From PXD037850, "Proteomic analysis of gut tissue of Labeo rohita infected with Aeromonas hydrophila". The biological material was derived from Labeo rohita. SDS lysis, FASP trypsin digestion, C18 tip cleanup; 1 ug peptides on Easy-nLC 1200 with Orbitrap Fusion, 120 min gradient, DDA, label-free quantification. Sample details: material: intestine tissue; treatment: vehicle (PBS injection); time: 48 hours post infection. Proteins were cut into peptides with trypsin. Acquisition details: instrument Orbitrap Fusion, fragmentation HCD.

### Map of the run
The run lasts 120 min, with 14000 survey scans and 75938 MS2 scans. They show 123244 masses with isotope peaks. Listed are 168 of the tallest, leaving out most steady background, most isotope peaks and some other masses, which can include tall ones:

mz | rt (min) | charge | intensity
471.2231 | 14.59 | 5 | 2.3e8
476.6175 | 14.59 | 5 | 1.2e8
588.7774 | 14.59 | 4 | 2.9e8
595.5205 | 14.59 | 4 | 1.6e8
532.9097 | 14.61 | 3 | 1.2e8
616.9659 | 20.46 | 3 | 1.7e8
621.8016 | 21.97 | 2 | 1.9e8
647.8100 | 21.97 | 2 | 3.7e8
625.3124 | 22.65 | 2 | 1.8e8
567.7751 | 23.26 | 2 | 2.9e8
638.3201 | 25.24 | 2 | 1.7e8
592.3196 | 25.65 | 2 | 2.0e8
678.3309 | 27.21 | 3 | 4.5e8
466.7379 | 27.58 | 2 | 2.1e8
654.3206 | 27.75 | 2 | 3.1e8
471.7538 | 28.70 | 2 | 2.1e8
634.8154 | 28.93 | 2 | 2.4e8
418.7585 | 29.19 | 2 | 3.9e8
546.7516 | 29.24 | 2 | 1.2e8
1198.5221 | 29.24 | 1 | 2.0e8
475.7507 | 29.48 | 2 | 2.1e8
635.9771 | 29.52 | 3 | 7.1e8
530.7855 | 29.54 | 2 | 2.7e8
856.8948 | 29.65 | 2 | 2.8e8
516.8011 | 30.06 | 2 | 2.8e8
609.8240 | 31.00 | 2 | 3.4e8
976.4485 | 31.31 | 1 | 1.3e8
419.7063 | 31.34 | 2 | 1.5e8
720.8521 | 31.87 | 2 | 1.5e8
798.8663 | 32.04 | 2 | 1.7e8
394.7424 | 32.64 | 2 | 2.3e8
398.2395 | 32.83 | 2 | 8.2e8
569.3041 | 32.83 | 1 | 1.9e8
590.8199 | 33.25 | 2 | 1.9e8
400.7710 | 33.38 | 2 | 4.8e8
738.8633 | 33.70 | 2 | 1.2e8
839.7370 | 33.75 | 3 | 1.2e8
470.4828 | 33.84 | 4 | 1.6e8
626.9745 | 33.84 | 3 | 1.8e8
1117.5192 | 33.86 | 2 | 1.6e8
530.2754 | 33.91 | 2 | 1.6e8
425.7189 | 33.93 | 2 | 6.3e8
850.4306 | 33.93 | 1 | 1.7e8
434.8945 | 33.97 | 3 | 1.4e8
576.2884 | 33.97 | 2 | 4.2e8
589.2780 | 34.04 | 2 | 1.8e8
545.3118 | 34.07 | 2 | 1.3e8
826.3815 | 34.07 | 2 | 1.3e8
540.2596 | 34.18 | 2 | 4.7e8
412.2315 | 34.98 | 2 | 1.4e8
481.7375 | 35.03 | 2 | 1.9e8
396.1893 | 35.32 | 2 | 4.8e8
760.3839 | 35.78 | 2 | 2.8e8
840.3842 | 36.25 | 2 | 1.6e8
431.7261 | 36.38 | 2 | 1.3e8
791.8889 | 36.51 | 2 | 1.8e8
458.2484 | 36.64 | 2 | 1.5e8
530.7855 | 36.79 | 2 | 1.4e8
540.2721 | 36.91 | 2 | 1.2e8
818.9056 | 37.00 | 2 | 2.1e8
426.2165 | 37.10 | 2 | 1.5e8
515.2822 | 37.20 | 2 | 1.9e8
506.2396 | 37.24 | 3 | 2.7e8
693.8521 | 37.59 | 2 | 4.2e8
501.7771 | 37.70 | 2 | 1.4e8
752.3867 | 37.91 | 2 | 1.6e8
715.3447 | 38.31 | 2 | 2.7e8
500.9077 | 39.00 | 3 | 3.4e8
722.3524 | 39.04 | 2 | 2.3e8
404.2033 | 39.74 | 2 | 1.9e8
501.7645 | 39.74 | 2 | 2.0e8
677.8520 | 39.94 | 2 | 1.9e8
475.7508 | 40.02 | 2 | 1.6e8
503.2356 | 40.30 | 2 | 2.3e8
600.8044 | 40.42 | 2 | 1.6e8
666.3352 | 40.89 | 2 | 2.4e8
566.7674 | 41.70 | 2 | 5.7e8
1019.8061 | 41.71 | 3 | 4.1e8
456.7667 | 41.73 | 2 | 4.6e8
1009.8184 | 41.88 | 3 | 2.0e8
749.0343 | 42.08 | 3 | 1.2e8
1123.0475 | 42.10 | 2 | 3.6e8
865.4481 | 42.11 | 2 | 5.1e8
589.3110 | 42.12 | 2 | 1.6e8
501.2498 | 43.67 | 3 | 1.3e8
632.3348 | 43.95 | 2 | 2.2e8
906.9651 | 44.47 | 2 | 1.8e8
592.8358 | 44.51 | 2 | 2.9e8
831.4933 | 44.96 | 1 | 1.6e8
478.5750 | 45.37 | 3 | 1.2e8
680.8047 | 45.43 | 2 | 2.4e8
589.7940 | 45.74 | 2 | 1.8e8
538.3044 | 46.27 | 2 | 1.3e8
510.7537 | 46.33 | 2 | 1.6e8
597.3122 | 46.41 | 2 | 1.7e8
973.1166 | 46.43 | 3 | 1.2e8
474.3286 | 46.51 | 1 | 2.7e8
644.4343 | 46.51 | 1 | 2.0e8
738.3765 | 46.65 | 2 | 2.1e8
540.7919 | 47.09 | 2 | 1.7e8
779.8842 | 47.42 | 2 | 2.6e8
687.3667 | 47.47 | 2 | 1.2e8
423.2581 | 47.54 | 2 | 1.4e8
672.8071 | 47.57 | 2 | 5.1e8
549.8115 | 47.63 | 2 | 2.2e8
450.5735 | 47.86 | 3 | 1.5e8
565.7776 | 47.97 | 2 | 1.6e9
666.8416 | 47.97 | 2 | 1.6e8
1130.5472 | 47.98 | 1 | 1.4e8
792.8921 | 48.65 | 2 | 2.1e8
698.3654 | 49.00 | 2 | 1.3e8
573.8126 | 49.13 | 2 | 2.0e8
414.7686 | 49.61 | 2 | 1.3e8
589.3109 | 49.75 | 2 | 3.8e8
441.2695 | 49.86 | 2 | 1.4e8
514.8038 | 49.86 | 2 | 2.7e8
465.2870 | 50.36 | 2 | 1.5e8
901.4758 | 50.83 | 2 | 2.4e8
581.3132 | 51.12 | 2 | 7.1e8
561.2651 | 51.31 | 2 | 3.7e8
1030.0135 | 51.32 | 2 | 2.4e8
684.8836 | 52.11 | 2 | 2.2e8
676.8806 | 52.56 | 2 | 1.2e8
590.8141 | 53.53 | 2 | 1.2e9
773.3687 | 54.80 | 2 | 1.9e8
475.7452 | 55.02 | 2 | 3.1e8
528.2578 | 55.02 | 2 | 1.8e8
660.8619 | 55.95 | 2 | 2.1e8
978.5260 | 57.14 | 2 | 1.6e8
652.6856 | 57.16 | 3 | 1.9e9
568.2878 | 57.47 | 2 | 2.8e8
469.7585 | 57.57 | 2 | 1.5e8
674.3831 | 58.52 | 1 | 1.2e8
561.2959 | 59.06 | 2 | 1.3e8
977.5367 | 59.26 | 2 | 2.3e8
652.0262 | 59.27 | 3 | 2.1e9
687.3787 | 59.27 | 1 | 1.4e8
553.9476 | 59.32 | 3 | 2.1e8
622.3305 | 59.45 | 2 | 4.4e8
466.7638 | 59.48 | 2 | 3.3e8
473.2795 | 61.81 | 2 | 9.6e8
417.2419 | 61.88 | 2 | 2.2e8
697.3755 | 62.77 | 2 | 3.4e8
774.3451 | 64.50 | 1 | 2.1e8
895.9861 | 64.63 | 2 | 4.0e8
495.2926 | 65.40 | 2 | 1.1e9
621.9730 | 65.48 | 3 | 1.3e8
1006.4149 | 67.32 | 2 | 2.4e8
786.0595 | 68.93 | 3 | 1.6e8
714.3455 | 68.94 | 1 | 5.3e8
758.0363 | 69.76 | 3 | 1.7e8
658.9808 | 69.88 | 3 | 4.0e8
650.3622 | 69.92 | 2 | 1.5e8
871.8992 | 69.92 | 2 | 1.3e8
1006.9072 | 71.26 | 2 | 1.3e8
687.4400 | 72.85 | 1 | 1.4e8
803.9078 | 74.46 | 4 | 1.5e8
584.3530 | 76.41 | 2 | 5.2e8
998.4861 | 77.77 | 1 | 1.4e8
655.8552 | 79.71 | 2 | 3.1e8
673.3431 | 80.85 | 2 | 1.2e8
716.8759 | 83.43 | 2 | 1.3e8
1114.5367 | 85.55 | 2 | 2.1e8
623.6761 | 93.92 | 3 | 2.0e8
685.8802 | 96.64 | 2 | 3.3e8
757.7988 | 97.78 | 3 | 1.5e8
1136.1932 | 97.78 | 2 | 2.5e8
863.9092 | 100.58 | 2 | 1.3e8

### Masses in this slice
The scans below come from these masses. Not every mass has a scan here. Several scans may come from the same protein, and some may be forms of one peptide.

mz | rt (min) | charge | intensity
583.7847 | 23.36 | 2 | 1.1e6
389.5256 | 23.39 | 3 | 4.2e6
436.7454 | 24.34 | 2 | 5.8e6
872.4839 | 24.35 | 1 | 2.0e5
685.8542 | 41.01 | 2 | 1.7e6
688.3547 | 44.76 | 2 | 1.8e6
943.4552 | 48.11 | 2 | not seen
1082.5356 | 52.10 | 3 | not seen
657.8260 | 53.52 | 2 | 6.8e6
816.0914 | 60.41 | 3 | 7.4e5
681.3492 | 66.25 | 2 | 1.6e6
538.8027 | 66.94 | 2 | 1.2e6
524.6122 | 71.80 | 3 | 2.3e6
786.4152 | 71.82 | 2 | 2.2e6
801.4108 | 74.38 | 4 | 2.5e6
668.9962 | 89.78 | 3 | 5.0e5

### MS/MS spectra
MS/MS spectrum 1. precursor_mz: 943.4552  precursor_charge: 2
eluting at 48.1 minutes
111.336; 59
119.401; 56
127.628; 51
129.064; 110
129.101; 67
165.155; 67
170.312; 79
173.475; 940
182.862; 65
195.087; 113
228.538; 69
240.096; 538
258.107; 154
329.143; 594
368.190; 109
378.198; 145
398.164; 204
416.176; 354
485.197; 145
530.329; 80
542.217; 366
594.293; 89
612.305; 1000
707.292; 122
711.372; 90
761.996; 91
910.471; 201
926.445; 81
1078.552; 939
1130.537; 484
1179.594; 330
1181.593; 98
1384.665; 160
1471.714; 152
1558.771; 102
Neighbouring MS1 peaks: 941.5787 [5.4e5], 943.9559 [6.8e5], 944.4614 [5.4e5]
Marked peaks: y1-18 = 129.101; HG internal = 195.087; b2-18 = 240.096; b2 = 258.107; b3 = 329.143; PAAQ internal = 368.190; y4 = 378.198; b4-18 = 398.164; b4 = 416.176; b5-18 = 485.197; b6-18 = 542.217; y6-18 = 594.293; y6 = 612.305; b7 = 707.292; y7 = 711.372; y9 = 910.471; y11 = 1078.552; y12 = 1179.594
Best match: [Acetyl]-SQASSGFTPAAQVPHGSSK (near certain)
Protein: OCIA domain-containing protein 1 (H4Q32_014722, A0ABQ8LMN9)

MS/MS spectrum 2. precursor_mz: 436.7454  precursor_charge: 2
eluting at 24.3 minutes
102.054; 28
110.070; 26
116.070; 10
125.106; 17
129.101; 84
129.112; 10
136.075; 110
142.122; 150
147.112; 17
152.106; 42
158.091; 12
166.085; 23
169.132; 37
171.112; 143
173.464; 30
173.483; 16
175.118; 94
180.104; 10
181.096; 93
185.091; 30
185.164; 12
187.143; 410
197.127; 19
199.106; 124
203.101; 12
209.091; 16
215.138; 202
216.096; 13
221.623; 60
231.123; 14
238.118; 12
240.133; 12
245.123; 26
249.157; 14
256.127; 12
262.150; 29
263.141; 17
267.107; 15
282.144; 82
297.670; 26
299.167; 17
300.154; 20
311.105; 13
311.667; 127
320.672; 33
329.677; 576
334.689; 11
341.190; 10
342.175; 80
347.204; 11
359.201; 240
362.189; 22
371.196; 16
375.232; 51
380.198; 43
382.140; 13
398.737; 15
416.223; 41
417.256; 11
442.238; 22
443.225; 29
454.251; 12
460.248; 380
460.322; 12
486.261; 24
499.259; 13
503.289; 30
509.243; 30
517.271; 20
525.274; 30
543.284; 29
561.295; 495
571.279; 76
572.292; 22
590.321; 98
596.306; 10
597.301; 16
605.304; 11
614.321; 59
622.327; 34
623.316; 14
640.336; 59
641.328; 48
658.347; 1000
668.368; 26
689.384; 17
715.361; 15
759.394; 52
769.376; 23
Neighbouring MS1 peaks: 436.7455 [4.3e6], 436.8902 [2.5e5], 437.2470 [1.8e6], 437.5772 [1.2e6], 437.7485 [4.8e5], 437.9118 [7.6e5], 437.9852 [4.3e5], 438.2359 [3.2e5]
Marked peaks: imm. R = 129.112; y1-17 = 158.091; TP-28 internal = 171.112; y1 = 175.118; TP-18 internal = 181.096; PS internal = 185.091; a2 = 187.143; b2-18 = 197.127; TP internal = 199.106; TT internal = 203.101; b2 = 215.138; y4-18^2 = 221.623; y2-17 = 245.123; y2 = 262.150; TPT-18 internal = 282.144; TPT internal = 300.154; y6-18^2 = 320.672; y6^2 = 329.677; y3-18 = 341.190; y3-17 = 342.175; y3 = 359.201; y7-18^2 = 371.196; y7^2 = 380.198; y4-18 = 442.238; y4-17 = 443.225; y4 = 460.248; y5-18 = 543.284; y5 = 561.295; y6-18 = 640.336; y6 = 658.347; y7 = 759.394
Best match: ITPTTPSR (near certain)
Protein: Fructose-bisphosphate aldolase (ROHU_027757, A0A498M5I6)

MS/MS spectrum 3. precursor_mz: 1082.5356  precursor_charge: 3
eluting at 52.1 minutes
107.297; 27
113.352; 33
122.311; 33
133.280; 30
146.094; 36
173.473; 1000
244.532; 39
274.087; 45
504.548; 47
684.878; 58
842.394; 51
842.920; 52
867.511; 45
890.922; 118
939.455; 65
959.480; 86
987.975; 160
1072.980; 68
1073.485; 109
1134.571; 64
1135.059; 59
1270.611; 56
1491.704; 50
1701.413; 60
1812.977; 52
Marked peaks: y20^2 = 842.394; y21^2 = 890.922; y22^2 = 939.455; y23^2 = 987.975; y26^2 = 1134.571
Best match: GQSGAPPDAPVPPVPPPPPPAGGSGSGSGSGSGDKPK selected as M+1 (toss-up)
Protein: ATPase family AAA domain-containing protein 3 (H4Q32_030781, A0ABQ8LAT8), if the peptide is right

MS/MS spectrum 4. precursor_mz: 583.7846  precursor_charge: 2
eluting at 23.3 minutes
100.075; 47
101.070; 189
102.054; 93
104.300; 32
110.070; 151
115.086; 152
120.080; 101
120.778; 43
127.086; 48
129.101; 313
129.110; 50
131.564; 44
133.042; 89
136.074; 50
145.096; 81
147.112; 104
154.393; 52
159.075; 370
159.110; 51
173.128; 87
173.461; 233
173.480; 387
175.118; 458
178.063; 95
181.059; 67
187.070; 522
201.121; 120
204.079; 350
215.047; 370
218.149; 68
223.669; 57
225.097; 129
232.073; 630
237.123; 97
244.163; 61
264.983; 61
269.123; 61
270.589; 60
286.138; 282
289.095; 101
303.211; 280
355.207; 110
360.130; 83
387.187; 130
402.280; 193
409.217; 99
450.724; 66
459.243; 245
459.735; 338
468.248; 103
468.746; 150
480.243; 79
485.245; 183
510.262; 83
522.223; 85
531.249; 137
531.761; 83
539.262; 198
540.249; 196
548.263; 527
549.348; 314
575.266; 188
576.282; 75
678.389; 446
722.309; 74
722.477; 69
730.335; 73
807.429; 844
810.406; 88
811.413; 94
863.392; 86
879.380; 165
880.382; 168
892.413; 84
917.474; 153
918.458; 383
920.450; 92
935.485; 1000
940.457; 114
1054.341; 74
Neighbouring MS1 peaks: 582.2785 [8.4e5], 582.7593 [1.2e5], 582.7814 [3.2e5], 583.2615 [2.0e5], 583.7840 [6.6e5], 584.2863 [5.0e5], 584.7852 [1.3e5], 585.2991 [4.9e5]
Marked peaks: imm. Q = 101.070; imm. E = 102.054; imm. F = 120.080; imm. C(cam) = 133.042; y1 = 175.118; a2 = 204.079; b2 = 232.073; C[Carbamidomethyl]Q internal = 289.095; y2 = 303.211; b3 = 360.130; y3 = 402.280; y7-18^2 = 459.243; y7-17^2 = 459.735; y7^2 = 468.248; y8-18^2 = 539.262; y8^2 = 548.263; y4 = 549.348; precursor-17^2 = 575.266; y5 = 678.389; y6 = 807.429; y7-18 = 917.474; y7-17 = 918.458; y7 = 935.485
Best match: AC[Carbamidomethyl]QEEFVKR (near certain)
Protein: Fructose-bisphosphate aldolase (ROHU_027757, A0A498M5I6)

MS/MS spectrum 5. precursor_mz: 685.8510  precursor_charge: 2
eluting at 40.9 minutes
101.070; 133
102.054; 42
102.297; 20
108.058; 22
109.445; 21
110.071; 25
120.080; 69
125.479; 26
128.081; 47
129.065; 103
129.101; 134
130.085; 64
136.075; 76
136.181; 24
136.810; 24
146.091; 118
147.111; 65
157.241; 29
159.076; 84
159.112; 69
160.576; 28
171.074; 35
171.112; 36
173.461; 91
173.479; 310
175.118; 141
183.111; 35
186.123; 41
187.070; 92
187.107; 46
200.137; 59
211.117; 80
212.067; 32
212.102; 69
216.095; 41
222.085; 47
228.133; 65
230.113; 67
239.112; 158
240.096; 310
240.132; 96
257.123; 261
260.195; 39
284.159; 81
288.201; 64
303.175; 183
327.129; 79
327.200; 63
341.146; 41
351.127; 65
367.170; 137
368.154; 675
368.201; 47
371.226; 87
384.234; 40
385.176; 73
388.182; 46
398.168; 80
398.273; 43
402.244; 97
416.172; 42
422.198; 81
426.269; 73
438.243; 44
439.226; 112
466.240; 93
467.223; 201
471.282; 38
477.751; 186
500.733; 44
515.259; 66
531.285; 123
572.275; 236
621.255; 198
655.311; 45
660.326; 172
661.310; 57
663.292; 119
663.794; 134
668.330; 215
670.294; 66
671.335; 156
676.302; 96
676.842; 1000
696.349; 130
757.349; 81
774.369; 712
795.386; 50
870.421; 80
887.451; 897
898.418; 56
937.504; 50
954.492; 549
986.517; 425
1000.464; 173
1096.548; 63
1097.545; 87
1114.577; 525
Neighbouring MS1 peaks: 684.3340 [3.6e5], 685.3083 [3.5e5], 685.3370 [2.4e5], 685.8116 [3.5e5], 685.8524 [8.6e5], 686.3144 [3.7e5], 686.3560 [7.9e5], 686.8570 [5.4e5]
Marked peaks: a1 = 101.070; imm. E = 102.054; y1 = 175.118; QV-28 internal = 200.137; QV internal = 228.133; b2-18 = 239.112; b2-17 = 240.096; b2 = 257.123; y2 = 288.201; VLN internal = 327.200; b3-18 = 367.170; b3-17 = 368.154; y3-18 = 384.234; b3 = 385.176; y3 = 402.244; b4-18 = 466.240; b4-17 = 467.223; y4 = 531.285; y5 = 660.326; precursor-18^2 = 676.842; y6-17 = 757.349; y6 = 774.369; y7-17 = 870.421; y7 = 887.451; y8 = 986.517; y9-17 = 1097.545; y9 = 1114.577
Best match: QQQVLNEENLR (very likely)
Protein: a variant or close relative of ATPase family AAA domain-containing protein 3 (H4Q32_030781, A0ABQ8LAT8)

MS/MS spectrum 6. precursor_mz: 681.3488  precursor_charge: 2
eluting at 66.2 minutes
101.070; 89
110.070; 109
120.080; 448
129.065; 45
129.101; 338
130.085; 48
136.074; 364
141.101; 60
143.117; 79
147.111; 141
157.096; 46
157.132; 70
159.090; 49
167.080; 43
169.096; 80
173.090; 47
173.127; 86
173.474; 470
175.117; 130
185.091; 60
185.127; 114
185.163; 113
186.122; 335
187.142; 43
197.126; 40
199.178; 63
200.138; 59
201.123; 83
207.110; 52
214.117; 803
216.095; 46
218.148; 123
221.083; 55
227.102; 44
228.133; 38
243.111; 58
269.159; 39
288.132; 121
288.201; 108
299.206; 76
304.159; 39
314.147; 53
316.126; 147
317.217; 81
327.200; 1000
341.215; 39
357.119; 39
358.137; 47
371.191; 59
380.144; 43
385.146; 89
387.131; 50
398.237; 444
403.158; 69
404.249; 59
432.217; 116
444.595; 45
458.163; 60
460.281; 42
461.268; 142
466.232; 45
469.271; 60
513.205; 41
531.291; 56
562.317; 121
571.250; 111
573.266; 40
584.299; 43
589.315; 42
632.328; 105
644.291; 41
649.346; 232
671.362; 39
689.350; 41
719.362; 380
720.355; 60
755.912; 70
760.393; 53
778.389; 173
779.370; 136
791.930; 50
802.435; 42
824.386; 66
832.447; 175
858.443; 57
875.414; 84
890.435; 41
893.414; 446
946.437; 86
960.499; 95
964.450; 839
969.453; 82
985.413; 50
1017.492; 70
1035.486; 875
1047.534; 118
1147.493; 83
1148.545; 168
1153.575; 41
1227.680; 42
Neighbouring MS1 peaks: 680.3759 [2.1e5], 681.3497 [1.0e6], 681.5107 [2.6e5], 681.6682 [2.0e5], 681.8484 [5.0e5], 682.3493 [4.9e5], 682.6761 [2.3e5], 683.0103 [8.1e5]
Marked peaks: y1-18 = 129.101; y1-17 = 130.085; y1 = 147.111; LA-28 internal = 157.132; LA internal = 185.127; a2 = 186.122; y2-18 = 200.138; y2-17 = 201.123; b2 = 214.117; y2 = 218.148; a3 = 299.206; y3 = 317.217; b3 = 327.200; LAAD internal = 371.191; b4 = 398.237; y4 = 404.249; y5 = 461.268; b5 = 469.271; y6 = 562.317; b6 = 584.299; y7 = 649.346; y8 = 778.389; y9 = 893.414; y10-18 = 946.437; y10 = 964.450; y11 = 1035.486
Best match: [Carbamyl]-GILAADESTGSVAK (very likely)
Protein: Fructose-bisphosphate aldolase (ROHU_027757, A0A498M5I6)

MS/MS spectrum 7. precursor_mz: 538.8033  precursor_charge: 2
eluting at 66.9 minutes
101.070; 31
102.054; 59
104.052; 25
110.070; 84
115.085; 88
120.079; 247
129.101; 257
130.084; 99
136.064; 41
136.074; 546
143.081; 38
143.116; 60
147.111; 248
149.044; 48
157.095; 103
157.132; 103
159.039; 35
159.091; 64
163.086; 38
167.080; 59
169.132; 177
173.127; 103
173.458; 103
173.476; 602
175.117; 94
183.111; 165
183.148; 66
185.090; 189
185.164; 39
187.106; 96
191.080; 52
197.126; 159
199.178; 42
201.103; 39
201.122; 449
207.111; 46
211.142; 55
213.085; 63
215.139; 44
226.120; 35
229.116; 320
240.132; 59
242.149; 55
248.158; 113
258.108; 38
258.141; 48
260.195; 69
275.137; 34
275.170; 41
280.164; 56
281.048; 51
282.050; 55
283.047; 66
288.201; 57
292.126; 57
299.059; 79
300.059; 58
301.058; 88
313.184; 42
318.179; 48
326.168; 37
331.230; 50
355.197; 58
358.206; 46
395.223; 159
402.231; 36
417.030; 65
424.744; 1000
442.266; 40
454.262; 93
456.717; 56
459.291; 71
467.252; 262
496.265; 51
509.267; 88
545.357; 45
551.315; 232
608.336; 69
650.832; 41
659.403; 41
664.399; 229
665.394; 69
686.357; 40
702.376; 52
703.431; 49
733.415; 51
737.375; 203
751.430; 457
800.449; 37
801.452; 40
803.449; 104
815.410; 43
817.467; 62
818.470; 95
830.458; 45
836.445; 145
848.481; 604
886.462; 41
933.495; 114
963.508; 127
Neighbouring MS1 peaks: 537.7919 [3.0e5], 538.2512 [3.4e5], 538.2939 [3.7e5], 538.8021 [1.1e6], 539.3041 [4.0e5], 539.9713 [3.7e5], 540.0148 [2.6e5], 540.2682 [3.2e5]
Marked peaks: imm. F = 120.079; y1-18 = 129.101; y1-17 = 130.084; y1 = 147.111; a2 = 201.122; b2 = 229.116; SLG-18 internal = 240.132; y2 = 248.158; SLG internal = 258.141; b3 = 326.168; PSLG internal = 355.197; y3 = 395.223; y8^2 = 424.744; PSLGV internal = 454.262; y5 = 551.315; y6 = 664.399; y7-18 = 733.415; y7 = 751.430; y8 = 848.481; y9 = 963.508
Best match: IDPSLGVFTK (near certain)
Protein: Carnitine O-palmitoyltransferase liver isoform (ROHU_009205, A0A498L384)

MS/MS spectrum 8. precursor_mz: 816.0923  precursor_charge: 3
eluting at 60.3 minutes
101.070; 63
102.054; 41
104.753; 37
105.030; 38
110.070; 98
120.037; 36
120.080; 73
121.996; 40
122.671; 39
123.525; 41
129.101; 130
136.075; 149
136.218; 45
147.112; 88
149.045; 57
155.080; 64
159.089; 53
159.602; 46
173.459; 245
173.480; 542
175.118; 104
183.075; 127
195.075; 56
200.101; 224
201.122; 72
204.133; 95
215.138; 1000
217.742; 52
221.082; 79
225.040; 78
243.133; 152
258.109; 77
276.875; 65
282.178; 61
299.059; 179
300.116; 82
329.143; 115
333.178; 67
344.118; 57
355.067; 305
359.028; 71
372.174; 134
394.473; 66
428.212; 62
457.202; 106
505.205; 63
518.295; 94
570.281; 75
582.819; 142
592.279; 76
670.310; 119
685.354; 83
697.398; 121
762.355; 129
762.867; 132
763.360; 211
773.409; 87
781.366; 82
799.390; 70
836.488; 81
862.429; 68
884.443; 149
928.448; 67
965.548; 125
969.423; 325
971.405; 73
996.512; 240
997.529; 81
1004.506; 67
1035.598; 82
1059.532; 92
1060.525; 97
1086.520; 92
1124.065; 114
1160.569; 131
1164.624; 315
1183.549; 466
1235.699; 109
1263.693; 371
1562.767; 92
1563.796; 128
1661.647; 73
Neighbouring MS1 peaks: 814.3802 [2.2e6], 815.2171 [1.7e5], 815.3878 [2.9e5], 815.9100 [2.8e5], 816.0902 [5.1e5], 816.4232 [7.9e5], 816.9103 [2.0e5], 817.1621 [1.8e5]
Marked peaks: imm. Q = 101.070; imm. E = 102.054; b2-17 = 183.075; b2 = 200.101; y2 = 215.138; PSD internal = 300.116; b3 = 329.143; b4 = 428.212; b9^2 = 518.295; b10^2 = 582.819; y12^2 = 592.279; b6 = 697.398; y9 = 884.443; b9 = 1035.598; y21^2 = 1124.065; b10 = 1164.624; y12 = 1183.549; a11 = 1235.699; b11 = 1263.693
Best match: AQEVLRPLQEVPSDPNKGDGTPV (very likely)
Protein: ATPase family AAA domain-containing protein 3 (H4Q32_030781, A0ABQ8LAT8)

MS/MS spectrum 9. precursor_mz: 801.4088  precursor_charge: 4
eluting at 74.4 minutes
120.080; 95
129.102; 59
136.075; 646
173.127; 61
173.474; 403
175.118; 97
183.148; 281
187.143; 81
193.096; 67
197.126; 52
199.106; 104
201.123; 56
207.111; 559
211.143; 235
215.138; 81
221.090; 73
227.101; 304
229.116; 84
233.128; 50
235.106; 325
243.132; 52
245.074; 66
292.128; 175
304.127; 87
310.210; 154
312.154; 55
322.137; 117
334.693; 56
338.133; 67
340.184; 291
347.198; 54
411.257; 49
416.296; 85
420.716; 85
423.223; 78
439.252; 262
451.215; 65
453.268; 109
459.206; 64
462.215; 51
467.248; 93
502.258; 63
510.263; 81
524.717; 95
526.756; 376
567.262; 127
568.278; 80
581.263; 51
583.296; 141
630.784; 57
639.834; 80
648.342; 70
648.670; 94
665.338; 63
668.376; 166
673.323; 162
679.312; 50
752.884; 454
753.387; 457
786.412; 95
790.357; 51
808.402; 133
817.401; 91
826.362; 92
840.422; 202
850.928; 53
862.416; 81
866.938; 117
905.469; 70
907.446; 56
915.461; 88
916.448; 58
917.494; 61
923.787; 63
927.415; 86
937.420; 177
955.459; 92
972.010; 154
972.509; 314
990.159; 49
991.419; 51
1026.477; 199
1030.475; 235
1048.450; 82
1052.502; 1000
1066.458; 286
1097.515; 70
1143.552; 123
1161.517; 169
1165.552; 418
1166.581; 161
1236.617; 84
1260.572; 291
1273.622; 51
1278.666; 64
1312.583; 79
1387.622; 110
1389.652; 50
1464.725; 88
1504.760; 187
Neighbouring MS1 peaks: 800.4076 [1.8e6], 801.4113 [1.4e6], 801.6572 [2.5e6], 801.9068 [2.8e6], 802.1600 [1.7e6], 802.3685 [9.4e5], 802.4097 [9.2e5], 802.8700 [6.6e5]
Marked peaks: imm. Y = 136.075; SI-28 internal = 173.127; y1 = 175.118; PI-28 internal = 183.148; VP internal = 197.126; EP-28 internal = 199.106; SI internal = 201.123; a2 = 207.111; PI internal = 211.143; EI-28 internal = 215.138; EP internal = 227.101; VE internal = 229.116; b2 = 235.106; EI internal = 243.132; b3-18 = 304.127; IVP internal = 310.210; b3 = 322.137; y5^2 = 334.693; PEI internal = 340.184; y3 = 416.296; y7^2 = 420.716; PIVE internal = 439.252; PEIL internal = 453.268; y13^3 = 502.258; b9^2 = 524.717; y9^2 = 526.756; b10^2 = 581.263; y10^2 = 583.296; b11^2 = 630.784; y11^2 = 639.834; y17^3 = 648.342; y5 = 668.376; b12^2 = 679.312; y13^2 = 752.884; y13^2 M+1 = 753.387; y14-18^2 = 808.402; y14^2 = 817.401; y7 = 840.422; y15^2 = 866.938; y8 = 955.459; y17^2 = 972.010; y17^2 M+1 = 972.509; y26^3 = 990.159; b8 = 991.419; y9 = 1052.502; b10 = 1161.517; b11 = 1260.572; y11 = 1278.666; y13 = 1504.760
Best match: YASIC[Carbamidomethyl]QMHGIVPIVEPEILPDGDHDLKR (near certain)
Protein: Fructose-bisphosphate aldolase (ROHU_027757, A0A498M5I6)

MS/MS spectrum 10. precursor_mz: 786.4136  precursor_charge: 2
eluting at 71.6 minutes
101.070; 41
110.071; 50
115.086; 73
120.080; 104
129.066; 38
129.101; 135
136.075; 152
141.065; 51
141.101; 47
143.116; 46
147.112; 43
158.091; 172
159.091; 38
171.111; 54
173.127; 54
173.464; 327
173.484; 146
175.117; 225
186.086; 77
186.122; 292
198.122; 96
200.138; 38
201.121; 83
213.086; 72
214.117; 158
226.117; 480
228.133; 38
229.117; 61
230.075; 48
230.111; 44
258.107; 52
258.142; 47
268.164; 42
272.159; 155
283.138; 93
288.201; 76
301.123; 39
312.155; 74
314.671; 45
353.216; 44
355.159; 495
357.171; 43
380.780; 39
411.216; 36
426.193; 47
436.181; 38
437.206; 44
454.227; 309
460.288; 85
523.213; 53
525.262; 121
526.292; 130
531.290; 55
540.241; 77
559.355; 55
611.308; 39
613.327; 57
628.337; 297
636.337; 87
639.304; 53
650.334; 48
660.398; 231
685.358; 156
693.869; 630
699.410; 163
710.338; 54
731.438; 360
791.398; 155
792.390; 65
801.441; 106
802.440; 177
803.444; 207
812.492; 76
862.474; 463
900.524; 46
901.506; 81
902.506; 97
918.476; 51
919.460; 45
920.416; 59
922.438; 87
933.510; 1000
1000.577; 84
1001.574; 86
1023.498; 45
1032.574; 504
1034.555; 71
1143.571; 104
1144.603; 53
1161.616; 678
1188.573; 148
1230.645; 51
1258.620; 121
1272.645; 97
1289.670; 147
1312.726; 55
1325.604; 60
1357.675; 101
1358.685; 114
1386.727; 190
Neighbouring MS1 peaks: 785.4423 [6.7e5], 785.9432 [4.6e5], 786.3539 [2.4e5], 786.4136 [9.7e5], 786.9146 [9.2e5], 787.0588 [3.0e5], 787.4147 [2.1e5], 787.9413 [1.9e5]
Marked peaks: imm. Q = 101.070; VA-28 internal = 143.116; a2 = 158.091; VA internal = 171.111; TV-28 internal = 173.127; y1 = 175.117; b2 = 186.086; PQ-28 internal = 198.122; TV internal = 201.121; PQ internal = 226.117; EV internal = 229.117; QE-28 internal = 230.111; QE internal = 258.107; ATV internal = 272.159; b3 = 283.138; y2 = 288.201; PQE internal = 355.159; APQE internal = 426.193; PQEV internal = 454.227; y4 = 460.288; b5-17 = 523.213; PQEVA internal = 525.262; b5 = 540.241; y5 = 559.355; a6 = 611.308; y12-18^2 = 636.337; b6 = 639.304; y6 = 660.398; y13-17^2 = 685.358; y13^2 = 693.869; b7 = 710.338; y7 = 731.438; y8 = 862.474; y9 = 933.510; y10 = 1032.574; y11-17 = 1144.603; y11 = 1161.616; y12-17 = 1272.645; y12 = 1289.670; y13 = 1386.727
Best match: NAPQEVAMATVTALR (near certain)
Protein: Fructose-bisphosphate aldolase (ROHU_027757, A0A498M5I6)
Another precursor seems to contribute: KDLYANNVLSGGTTMYPGIADR, 3+, precursor 786.06. Ions: y6 = 628.337; y7 = 791.398; y8 = 922.438; y13 = 1325.604

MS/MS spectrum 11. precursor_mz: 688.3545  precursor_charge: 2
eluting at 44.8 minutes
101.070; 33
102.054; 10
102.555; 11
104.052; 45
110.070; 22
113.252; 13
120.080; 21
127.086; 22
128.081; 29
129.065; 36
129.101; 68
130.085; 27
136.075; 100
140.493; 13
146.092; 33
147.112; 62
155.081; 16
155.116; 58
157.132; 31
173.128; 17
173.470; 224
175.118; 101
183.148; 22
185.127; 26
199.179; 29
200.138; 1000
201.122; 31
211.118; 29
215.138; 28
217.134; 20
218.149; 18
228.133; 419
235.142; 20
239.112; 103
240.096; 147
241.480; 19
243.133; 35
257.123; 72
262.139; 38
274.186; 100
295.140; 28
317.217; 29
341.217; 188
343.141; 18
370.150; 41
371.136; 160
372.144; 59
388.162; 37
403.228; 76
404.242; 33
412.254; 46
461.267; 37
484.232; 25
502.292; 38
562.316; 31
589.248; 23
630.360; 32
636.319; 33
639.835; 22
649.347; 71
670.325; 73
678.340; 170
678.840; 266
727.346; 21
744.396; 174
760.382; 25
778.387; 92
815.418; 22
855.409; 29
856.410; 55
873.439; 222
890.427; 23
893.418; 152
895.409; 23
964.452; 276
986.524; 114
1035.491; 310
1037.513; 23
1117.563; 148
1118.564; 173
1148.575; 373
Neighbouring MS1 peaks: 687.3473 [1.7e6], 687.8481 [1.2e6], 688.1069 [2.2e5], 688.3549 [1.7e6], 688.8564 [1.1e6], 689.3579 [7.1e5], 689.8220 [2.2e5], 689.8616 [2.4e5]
Compared with scan 6, this peptide measures about 14.01 Da heavier. Recurring here: that scan's y4, y5, y6, y7, y8, y9, y10 and y11. Moved by the same mass: that scan's b2 to 228.133, b3 to 341.217, b4 to 412.254.
Marked peaks: imm. E = 102.054; y1-18 = 129.101; y1-17 = 130.085; y1 = 147.112; LA-28 internal = 157.132; LA internal = 185.127; a2 = 200.138; y2-17 = 201.122; y2 = 218.149; b2 = 228.133; y3 = 317.217; b3 = 341.217; y4 = 404.242; b4 = 412.254; y5 = 461.267; y6 = 562.316; y7 = 649.347; y8-18 = 760.382; y8 = 778.387; y9 = 893.418; y10 = 964.452; y11 = 1035.491; y12 = 1148.575
Best match: [Carbamidomethyl]-GILAADESTGSVAK (likely)
Protein: Fructose-bisphosphate aldolase (ROHU_027757, A0A498M5I6), if the peptide is right

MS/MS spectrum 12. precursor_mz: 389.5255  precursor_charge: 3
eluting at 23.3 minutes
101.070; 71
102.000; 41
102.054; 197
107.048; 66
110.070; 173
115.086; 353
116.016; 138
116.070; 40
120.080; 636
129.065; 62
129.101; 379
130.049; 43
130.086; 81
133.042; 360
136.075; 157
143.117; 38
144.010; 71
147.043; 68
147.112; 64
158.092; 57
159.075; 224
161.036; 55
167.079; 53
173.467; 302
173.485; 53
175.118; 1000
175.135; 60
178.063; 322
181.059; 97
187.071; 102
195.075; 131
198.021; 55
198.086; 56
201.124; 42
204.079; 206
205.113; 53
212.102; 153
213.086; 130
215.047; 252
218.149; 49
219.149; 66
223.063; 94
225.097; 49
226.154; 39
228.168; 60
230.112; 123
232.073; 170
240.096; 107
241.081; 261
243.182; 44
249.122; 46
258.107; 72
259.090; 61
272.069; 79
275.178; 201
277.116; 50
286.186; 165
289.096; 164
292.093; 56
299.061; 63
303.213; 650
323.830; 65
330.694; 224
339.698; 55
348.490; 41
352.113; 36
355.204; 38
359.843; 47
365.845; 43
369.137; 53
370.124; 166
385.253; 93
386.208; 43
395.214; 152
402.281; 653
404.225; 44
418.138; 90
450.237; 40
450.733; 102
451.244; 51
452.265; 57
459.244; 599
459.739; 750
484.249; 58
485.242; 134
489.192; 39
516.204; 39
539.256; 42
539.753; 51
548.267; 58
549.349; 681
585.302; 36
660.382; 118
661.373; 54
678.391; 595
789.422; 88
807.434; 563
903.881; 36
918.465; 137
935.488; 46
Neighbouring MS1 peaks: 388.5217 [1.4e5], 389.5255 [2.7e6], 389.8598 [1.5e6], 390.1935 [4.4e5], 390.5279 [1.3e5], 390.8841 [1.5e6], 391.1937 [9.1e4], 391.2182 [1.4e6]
The same neutral mass as scan 4, in a different charge state and at about the same time. Recurring here: scan 4's y1, y2, y3, y4, y5, y6, y7 and y8^2.
Marked peaks: imm. Q = 101.070; imm. E = 102.054; imm. F = 120.080; imm. C(cam) = 133.042; y1-17 = 158.092; y1 = 175.118; a2 = 204.079; VK internal = 228.168; QE-28 internal = 230.112; b2 = 232.073; QE-18 internal = 240.096; EE-18 internal = 241.081; EF-28 internal = 249.122; QE internal = 258.107; EE internal = 259.090; y4^2 = 275.178; EF internal = 277.116; y2-17 = 286.186; C[Carbamidomethyl]Q internal = 289.096; y2 = 303.213; y5-18^2 = 330.694; y5^2 = 339.698; y8^3 = 365.845; y3-17 = 385.253; y6-18^2 = 395.214; y3 = 402.281; y6^2 = 404.225; C[Carbamidomethyl]QE internal = 418.138; y7-18^2 = 459.244; y7-17^2 = 459.739; y8-18^2 = 539.256; y8-17^2 = 539.753; y8^2 = 548.267; y4 = 549.349; y5-18 = 660.382; y5-17 = 661.373; y5 = 678.391; y6-18 = 789.422; y6 = 807.434; y7-17 = 918.465; y7 = 935.488
Best match: AC[Carbamidomethyl]QEEFVKR (near certain)
Protein: Fructose-bisphosphate aldolase (ROHU_027757, A0A498M5I6)

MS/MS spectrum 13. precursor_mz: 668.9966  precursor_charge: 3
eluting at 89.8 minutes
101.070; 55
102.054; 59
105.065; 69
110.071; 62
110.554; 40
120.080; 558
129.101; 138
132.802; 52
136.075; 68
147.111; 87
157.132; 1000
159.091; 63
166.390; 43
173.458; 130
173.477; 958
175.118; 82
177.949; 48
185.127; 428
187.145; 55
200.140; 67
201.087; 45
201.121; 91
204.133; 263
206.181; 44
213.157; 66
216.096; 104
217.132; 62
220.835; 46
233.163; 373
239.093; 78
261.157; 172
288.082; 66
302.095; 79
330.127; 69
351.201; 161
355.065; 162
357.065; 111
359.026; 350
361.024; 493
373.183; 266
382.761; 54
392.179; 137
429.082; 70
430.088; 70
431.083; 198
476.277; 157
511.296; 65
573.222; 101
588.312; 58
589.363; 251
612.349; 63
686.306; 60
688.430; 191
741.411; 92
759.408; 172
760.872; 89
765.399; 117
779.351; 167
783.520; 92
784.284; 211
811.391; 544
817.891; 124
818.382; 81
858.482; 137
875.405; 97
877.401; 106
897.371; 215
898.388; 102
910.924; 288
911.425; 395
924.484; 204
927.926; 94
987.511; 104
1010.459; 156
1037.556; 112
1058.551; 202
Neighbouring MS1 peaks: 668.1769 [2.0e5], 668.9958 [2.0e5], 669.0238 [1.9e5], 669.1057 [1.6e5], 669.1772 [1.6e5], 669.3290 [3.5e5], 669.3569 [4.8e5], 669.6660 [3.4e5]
Marked peaks: imm. E = 102.054; imm. H = 110.071; imm. F = 120.080; y1-18 = 129.101; y1 = 147.111; a2 = 157.132; b2 = 185.127; y2 = 204.133; ADD internal = 302.095; DDV internal = 330.127; y3 = 351.201; y7 = 811.391; y14^2 = 817.891; y15^2 = 875.405; y16^2 = 910.924; y16^2 M+1 = 911.425; y8 = 924.484; y9 = 1037.556
Best match: ALADDVDMHIIPFSEFGK (near certain)
Protein: Carnitine O-palmitoyltransferase liver isoform (ROHU_009205, A0A498L384)
Another precursor seems to contribute: FLSQPFQVAEVFTGHLGK, 3+, precursor 669.02. Ions: b2 = 261.157; y5 = 511.296; y7 = 759.408; y8 = 858.482; y10 = 1058.551

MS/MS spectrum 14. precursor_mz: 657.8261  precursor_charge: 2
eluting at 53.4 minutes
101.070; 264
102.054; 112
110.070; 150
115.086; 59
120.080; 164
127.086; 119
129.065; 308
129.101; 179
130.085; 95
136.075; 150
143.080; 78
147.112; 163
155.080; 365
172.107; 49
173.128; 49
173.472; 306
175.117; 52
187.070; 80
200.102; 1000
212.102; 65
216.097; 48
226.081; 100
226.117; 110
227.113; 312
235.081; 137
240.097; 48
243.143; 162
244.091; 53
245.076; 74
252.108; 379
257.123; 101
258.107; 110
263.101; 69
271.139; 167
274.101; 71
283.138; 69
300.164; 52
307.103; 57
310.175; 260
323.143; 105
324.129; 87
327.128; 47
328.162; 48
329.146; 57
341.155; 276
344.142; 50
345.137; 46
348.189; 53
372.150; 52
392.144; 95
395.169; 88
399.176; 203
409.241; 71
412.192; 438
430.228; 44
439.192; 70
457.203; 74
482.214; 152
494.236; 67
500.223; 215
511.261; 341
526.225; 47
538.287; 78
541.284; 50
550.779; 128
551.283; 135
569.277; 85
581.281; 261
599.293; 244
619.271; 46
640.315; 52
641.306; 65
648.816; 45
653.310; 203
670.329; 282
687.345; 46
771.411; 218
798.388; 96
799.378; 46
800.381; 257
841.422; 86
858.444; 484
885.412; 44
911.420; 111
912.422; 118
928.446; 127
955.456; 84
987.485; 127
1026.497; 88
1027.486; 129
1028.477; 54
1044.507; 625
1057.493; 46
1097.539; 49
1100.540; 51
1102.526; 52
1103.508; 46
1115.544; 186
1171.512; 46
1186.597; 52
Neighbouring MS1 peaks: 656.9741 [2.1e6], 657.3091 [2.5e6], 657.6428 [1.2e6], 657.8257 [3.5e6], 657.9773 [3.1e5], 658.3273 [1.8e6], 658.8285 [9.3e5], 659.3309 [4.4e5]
Marked peaks: a2 = 101.070; imm. E = 102.054; imm. H = 110.070; AA-28 internal = 115.086; imm. F = 120.080; b2 = 129.065; AA internal = 143.080; a3 = 172.107; GE internal = 187.070; b3 = 200.102; y2 = 227.113; AGE-18 internal = 240.097; a4 = 243.143; NH internal = 252.108; AGE internal = 258.107; b4 = 271.139; GES internal = 274.101; a5 = 300.164; y3-18 = 323.143; y3-17 = 324.129; b5 = 328.162; AAGE internal = 329.146; y3 = 341.155; AGES internal = 345.137; SLF internal = 348.189; y4-17 = 395.169; y4 = 412.192; b6-18 = 439.192; b6 = 457.203; y5-17 = 494.236; y5 = 511.261; b7-18 = 526.225; y6-17 = 641.306; precursor-18^2 = 648.816; y7 = 771.411; y8-17 = 841.422; y8 = 858.444; y9 = 987.485; y10-18 = 1026.497; y10-17 = 1027.486; y10 = 1044.507; y11-18 = 1097.539; y11 = 1115.544
Best match: GAAAGESLFVANHA (near certain)
Protein: Fructose-bisphosphate aldolase (ROHU_027757, A0A498M5I6)

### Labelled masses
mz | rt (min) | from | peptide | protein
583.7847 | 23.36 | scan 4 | AC[Carbamidomethyl]QEEFVKR | Fructose-bisphosphate aldolase (A0A498M5I6)
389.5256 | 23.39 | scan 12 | AC[Carbamidomethyl]QEEFVKR | Fructose-bisphosphate aldolase (A0A498M5I6)
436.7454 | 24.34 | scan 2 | ITPTTPSR | Fructose-bisphosphate aldolase (A0A498M5I6)
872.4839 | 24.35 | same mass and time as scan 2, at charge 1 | ITPTTPSR | Fructose-bisphosphate aldolase (A0A498M5I6)
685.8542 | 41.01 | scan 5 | QQQVLNEENLR | a variant or close relative of ATPase family AAA domain-containing protein 3 (A0ABQ8LAT8)
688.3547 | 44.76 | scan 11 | [Carbamidomethyl]-GILAADESTGSVAK (uncertain) | Fructose-bisphosphate aldolase (A0A498M5I6), if the peptide is right
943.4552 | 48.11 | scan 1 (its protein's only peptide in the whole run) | [Acetyl]-SQASSGFTPAAQVPHGSSK | OCIA domain-containing protein 1 (A0ABQ8LMN9) (rests on one peptide)
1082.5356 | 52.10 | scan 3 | GQSGAPPDAPVPPVPPPPPPAGGSGSGSGSGSGDKPK selected as M+1 (uncertain) | ATPase family AAA domain-containing protein 3 (A0ABQ8LAT8), if the peptide is right
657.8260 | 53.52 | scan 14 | GAAAGESLFVANHA | Fructose-bisphosphate aldolase (A0A498M5I6)
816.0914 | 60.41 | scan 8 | AQEVLRPLQEVPSDPNKGDGTPV | ATPase family AAA domain-containing protein 3 (A0ABQ8LAT8)
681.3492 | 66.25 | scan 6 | [Carbamyl]-GILAADESTGSVAK | Fructose-bisphosphate aldolase (A0A498M5I6)
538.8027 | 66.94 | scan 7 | IDPSLGVFTK | Carnitine O-palmitoyltransferase liver isoform (A0A498L384)
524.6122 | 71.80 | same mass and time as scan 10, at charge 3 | NAPQEVAMATVTALR | Fructose-bisphosphate aldolase (A0A498M5I6)
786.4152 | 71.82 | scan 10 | NAPQEVAMATVTALR | Fructose-bisphosphate aldolase (A0A498M5I6)
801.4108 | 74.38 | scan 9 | YASIC[Carbamidomethyl]QMHGIVPIVEPEILPDGDHDLKR | Fructose-bisphosphate aldolase (A0A498M5I6)
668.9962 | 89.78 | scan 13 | ALADDVDMHIIPFSEFGK | Carnitine O-palmitoyltransferase liver isoform (A0A498L384)

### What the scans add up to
- Scans 2, 4, 6, 9, 10, 12 and 14: 6 peptides of Fructose-bisphosphate aldolase (ROHU_027757, A0A498M5I6). These scans cover residues 82-95, 207-214, 227-254, 297-311, 376-384 and 403-416 of its 417 residues. Scan 11 may belong here too.
- Scans 5 and 8: 2 peptides of ATPase family AAA domain-containing protein 3 (H4Q32_030781, A0ABQ8LAT8) or of its close relatives. Scan 3 may belong here too.
- Scans 7 and 13: 2 peptides of Carnitine O-palmitoyltransferase liver isoform (ROHU_009205, A0A498L384). These scans cover residues 78-87 and 523-540 of its 758 residues.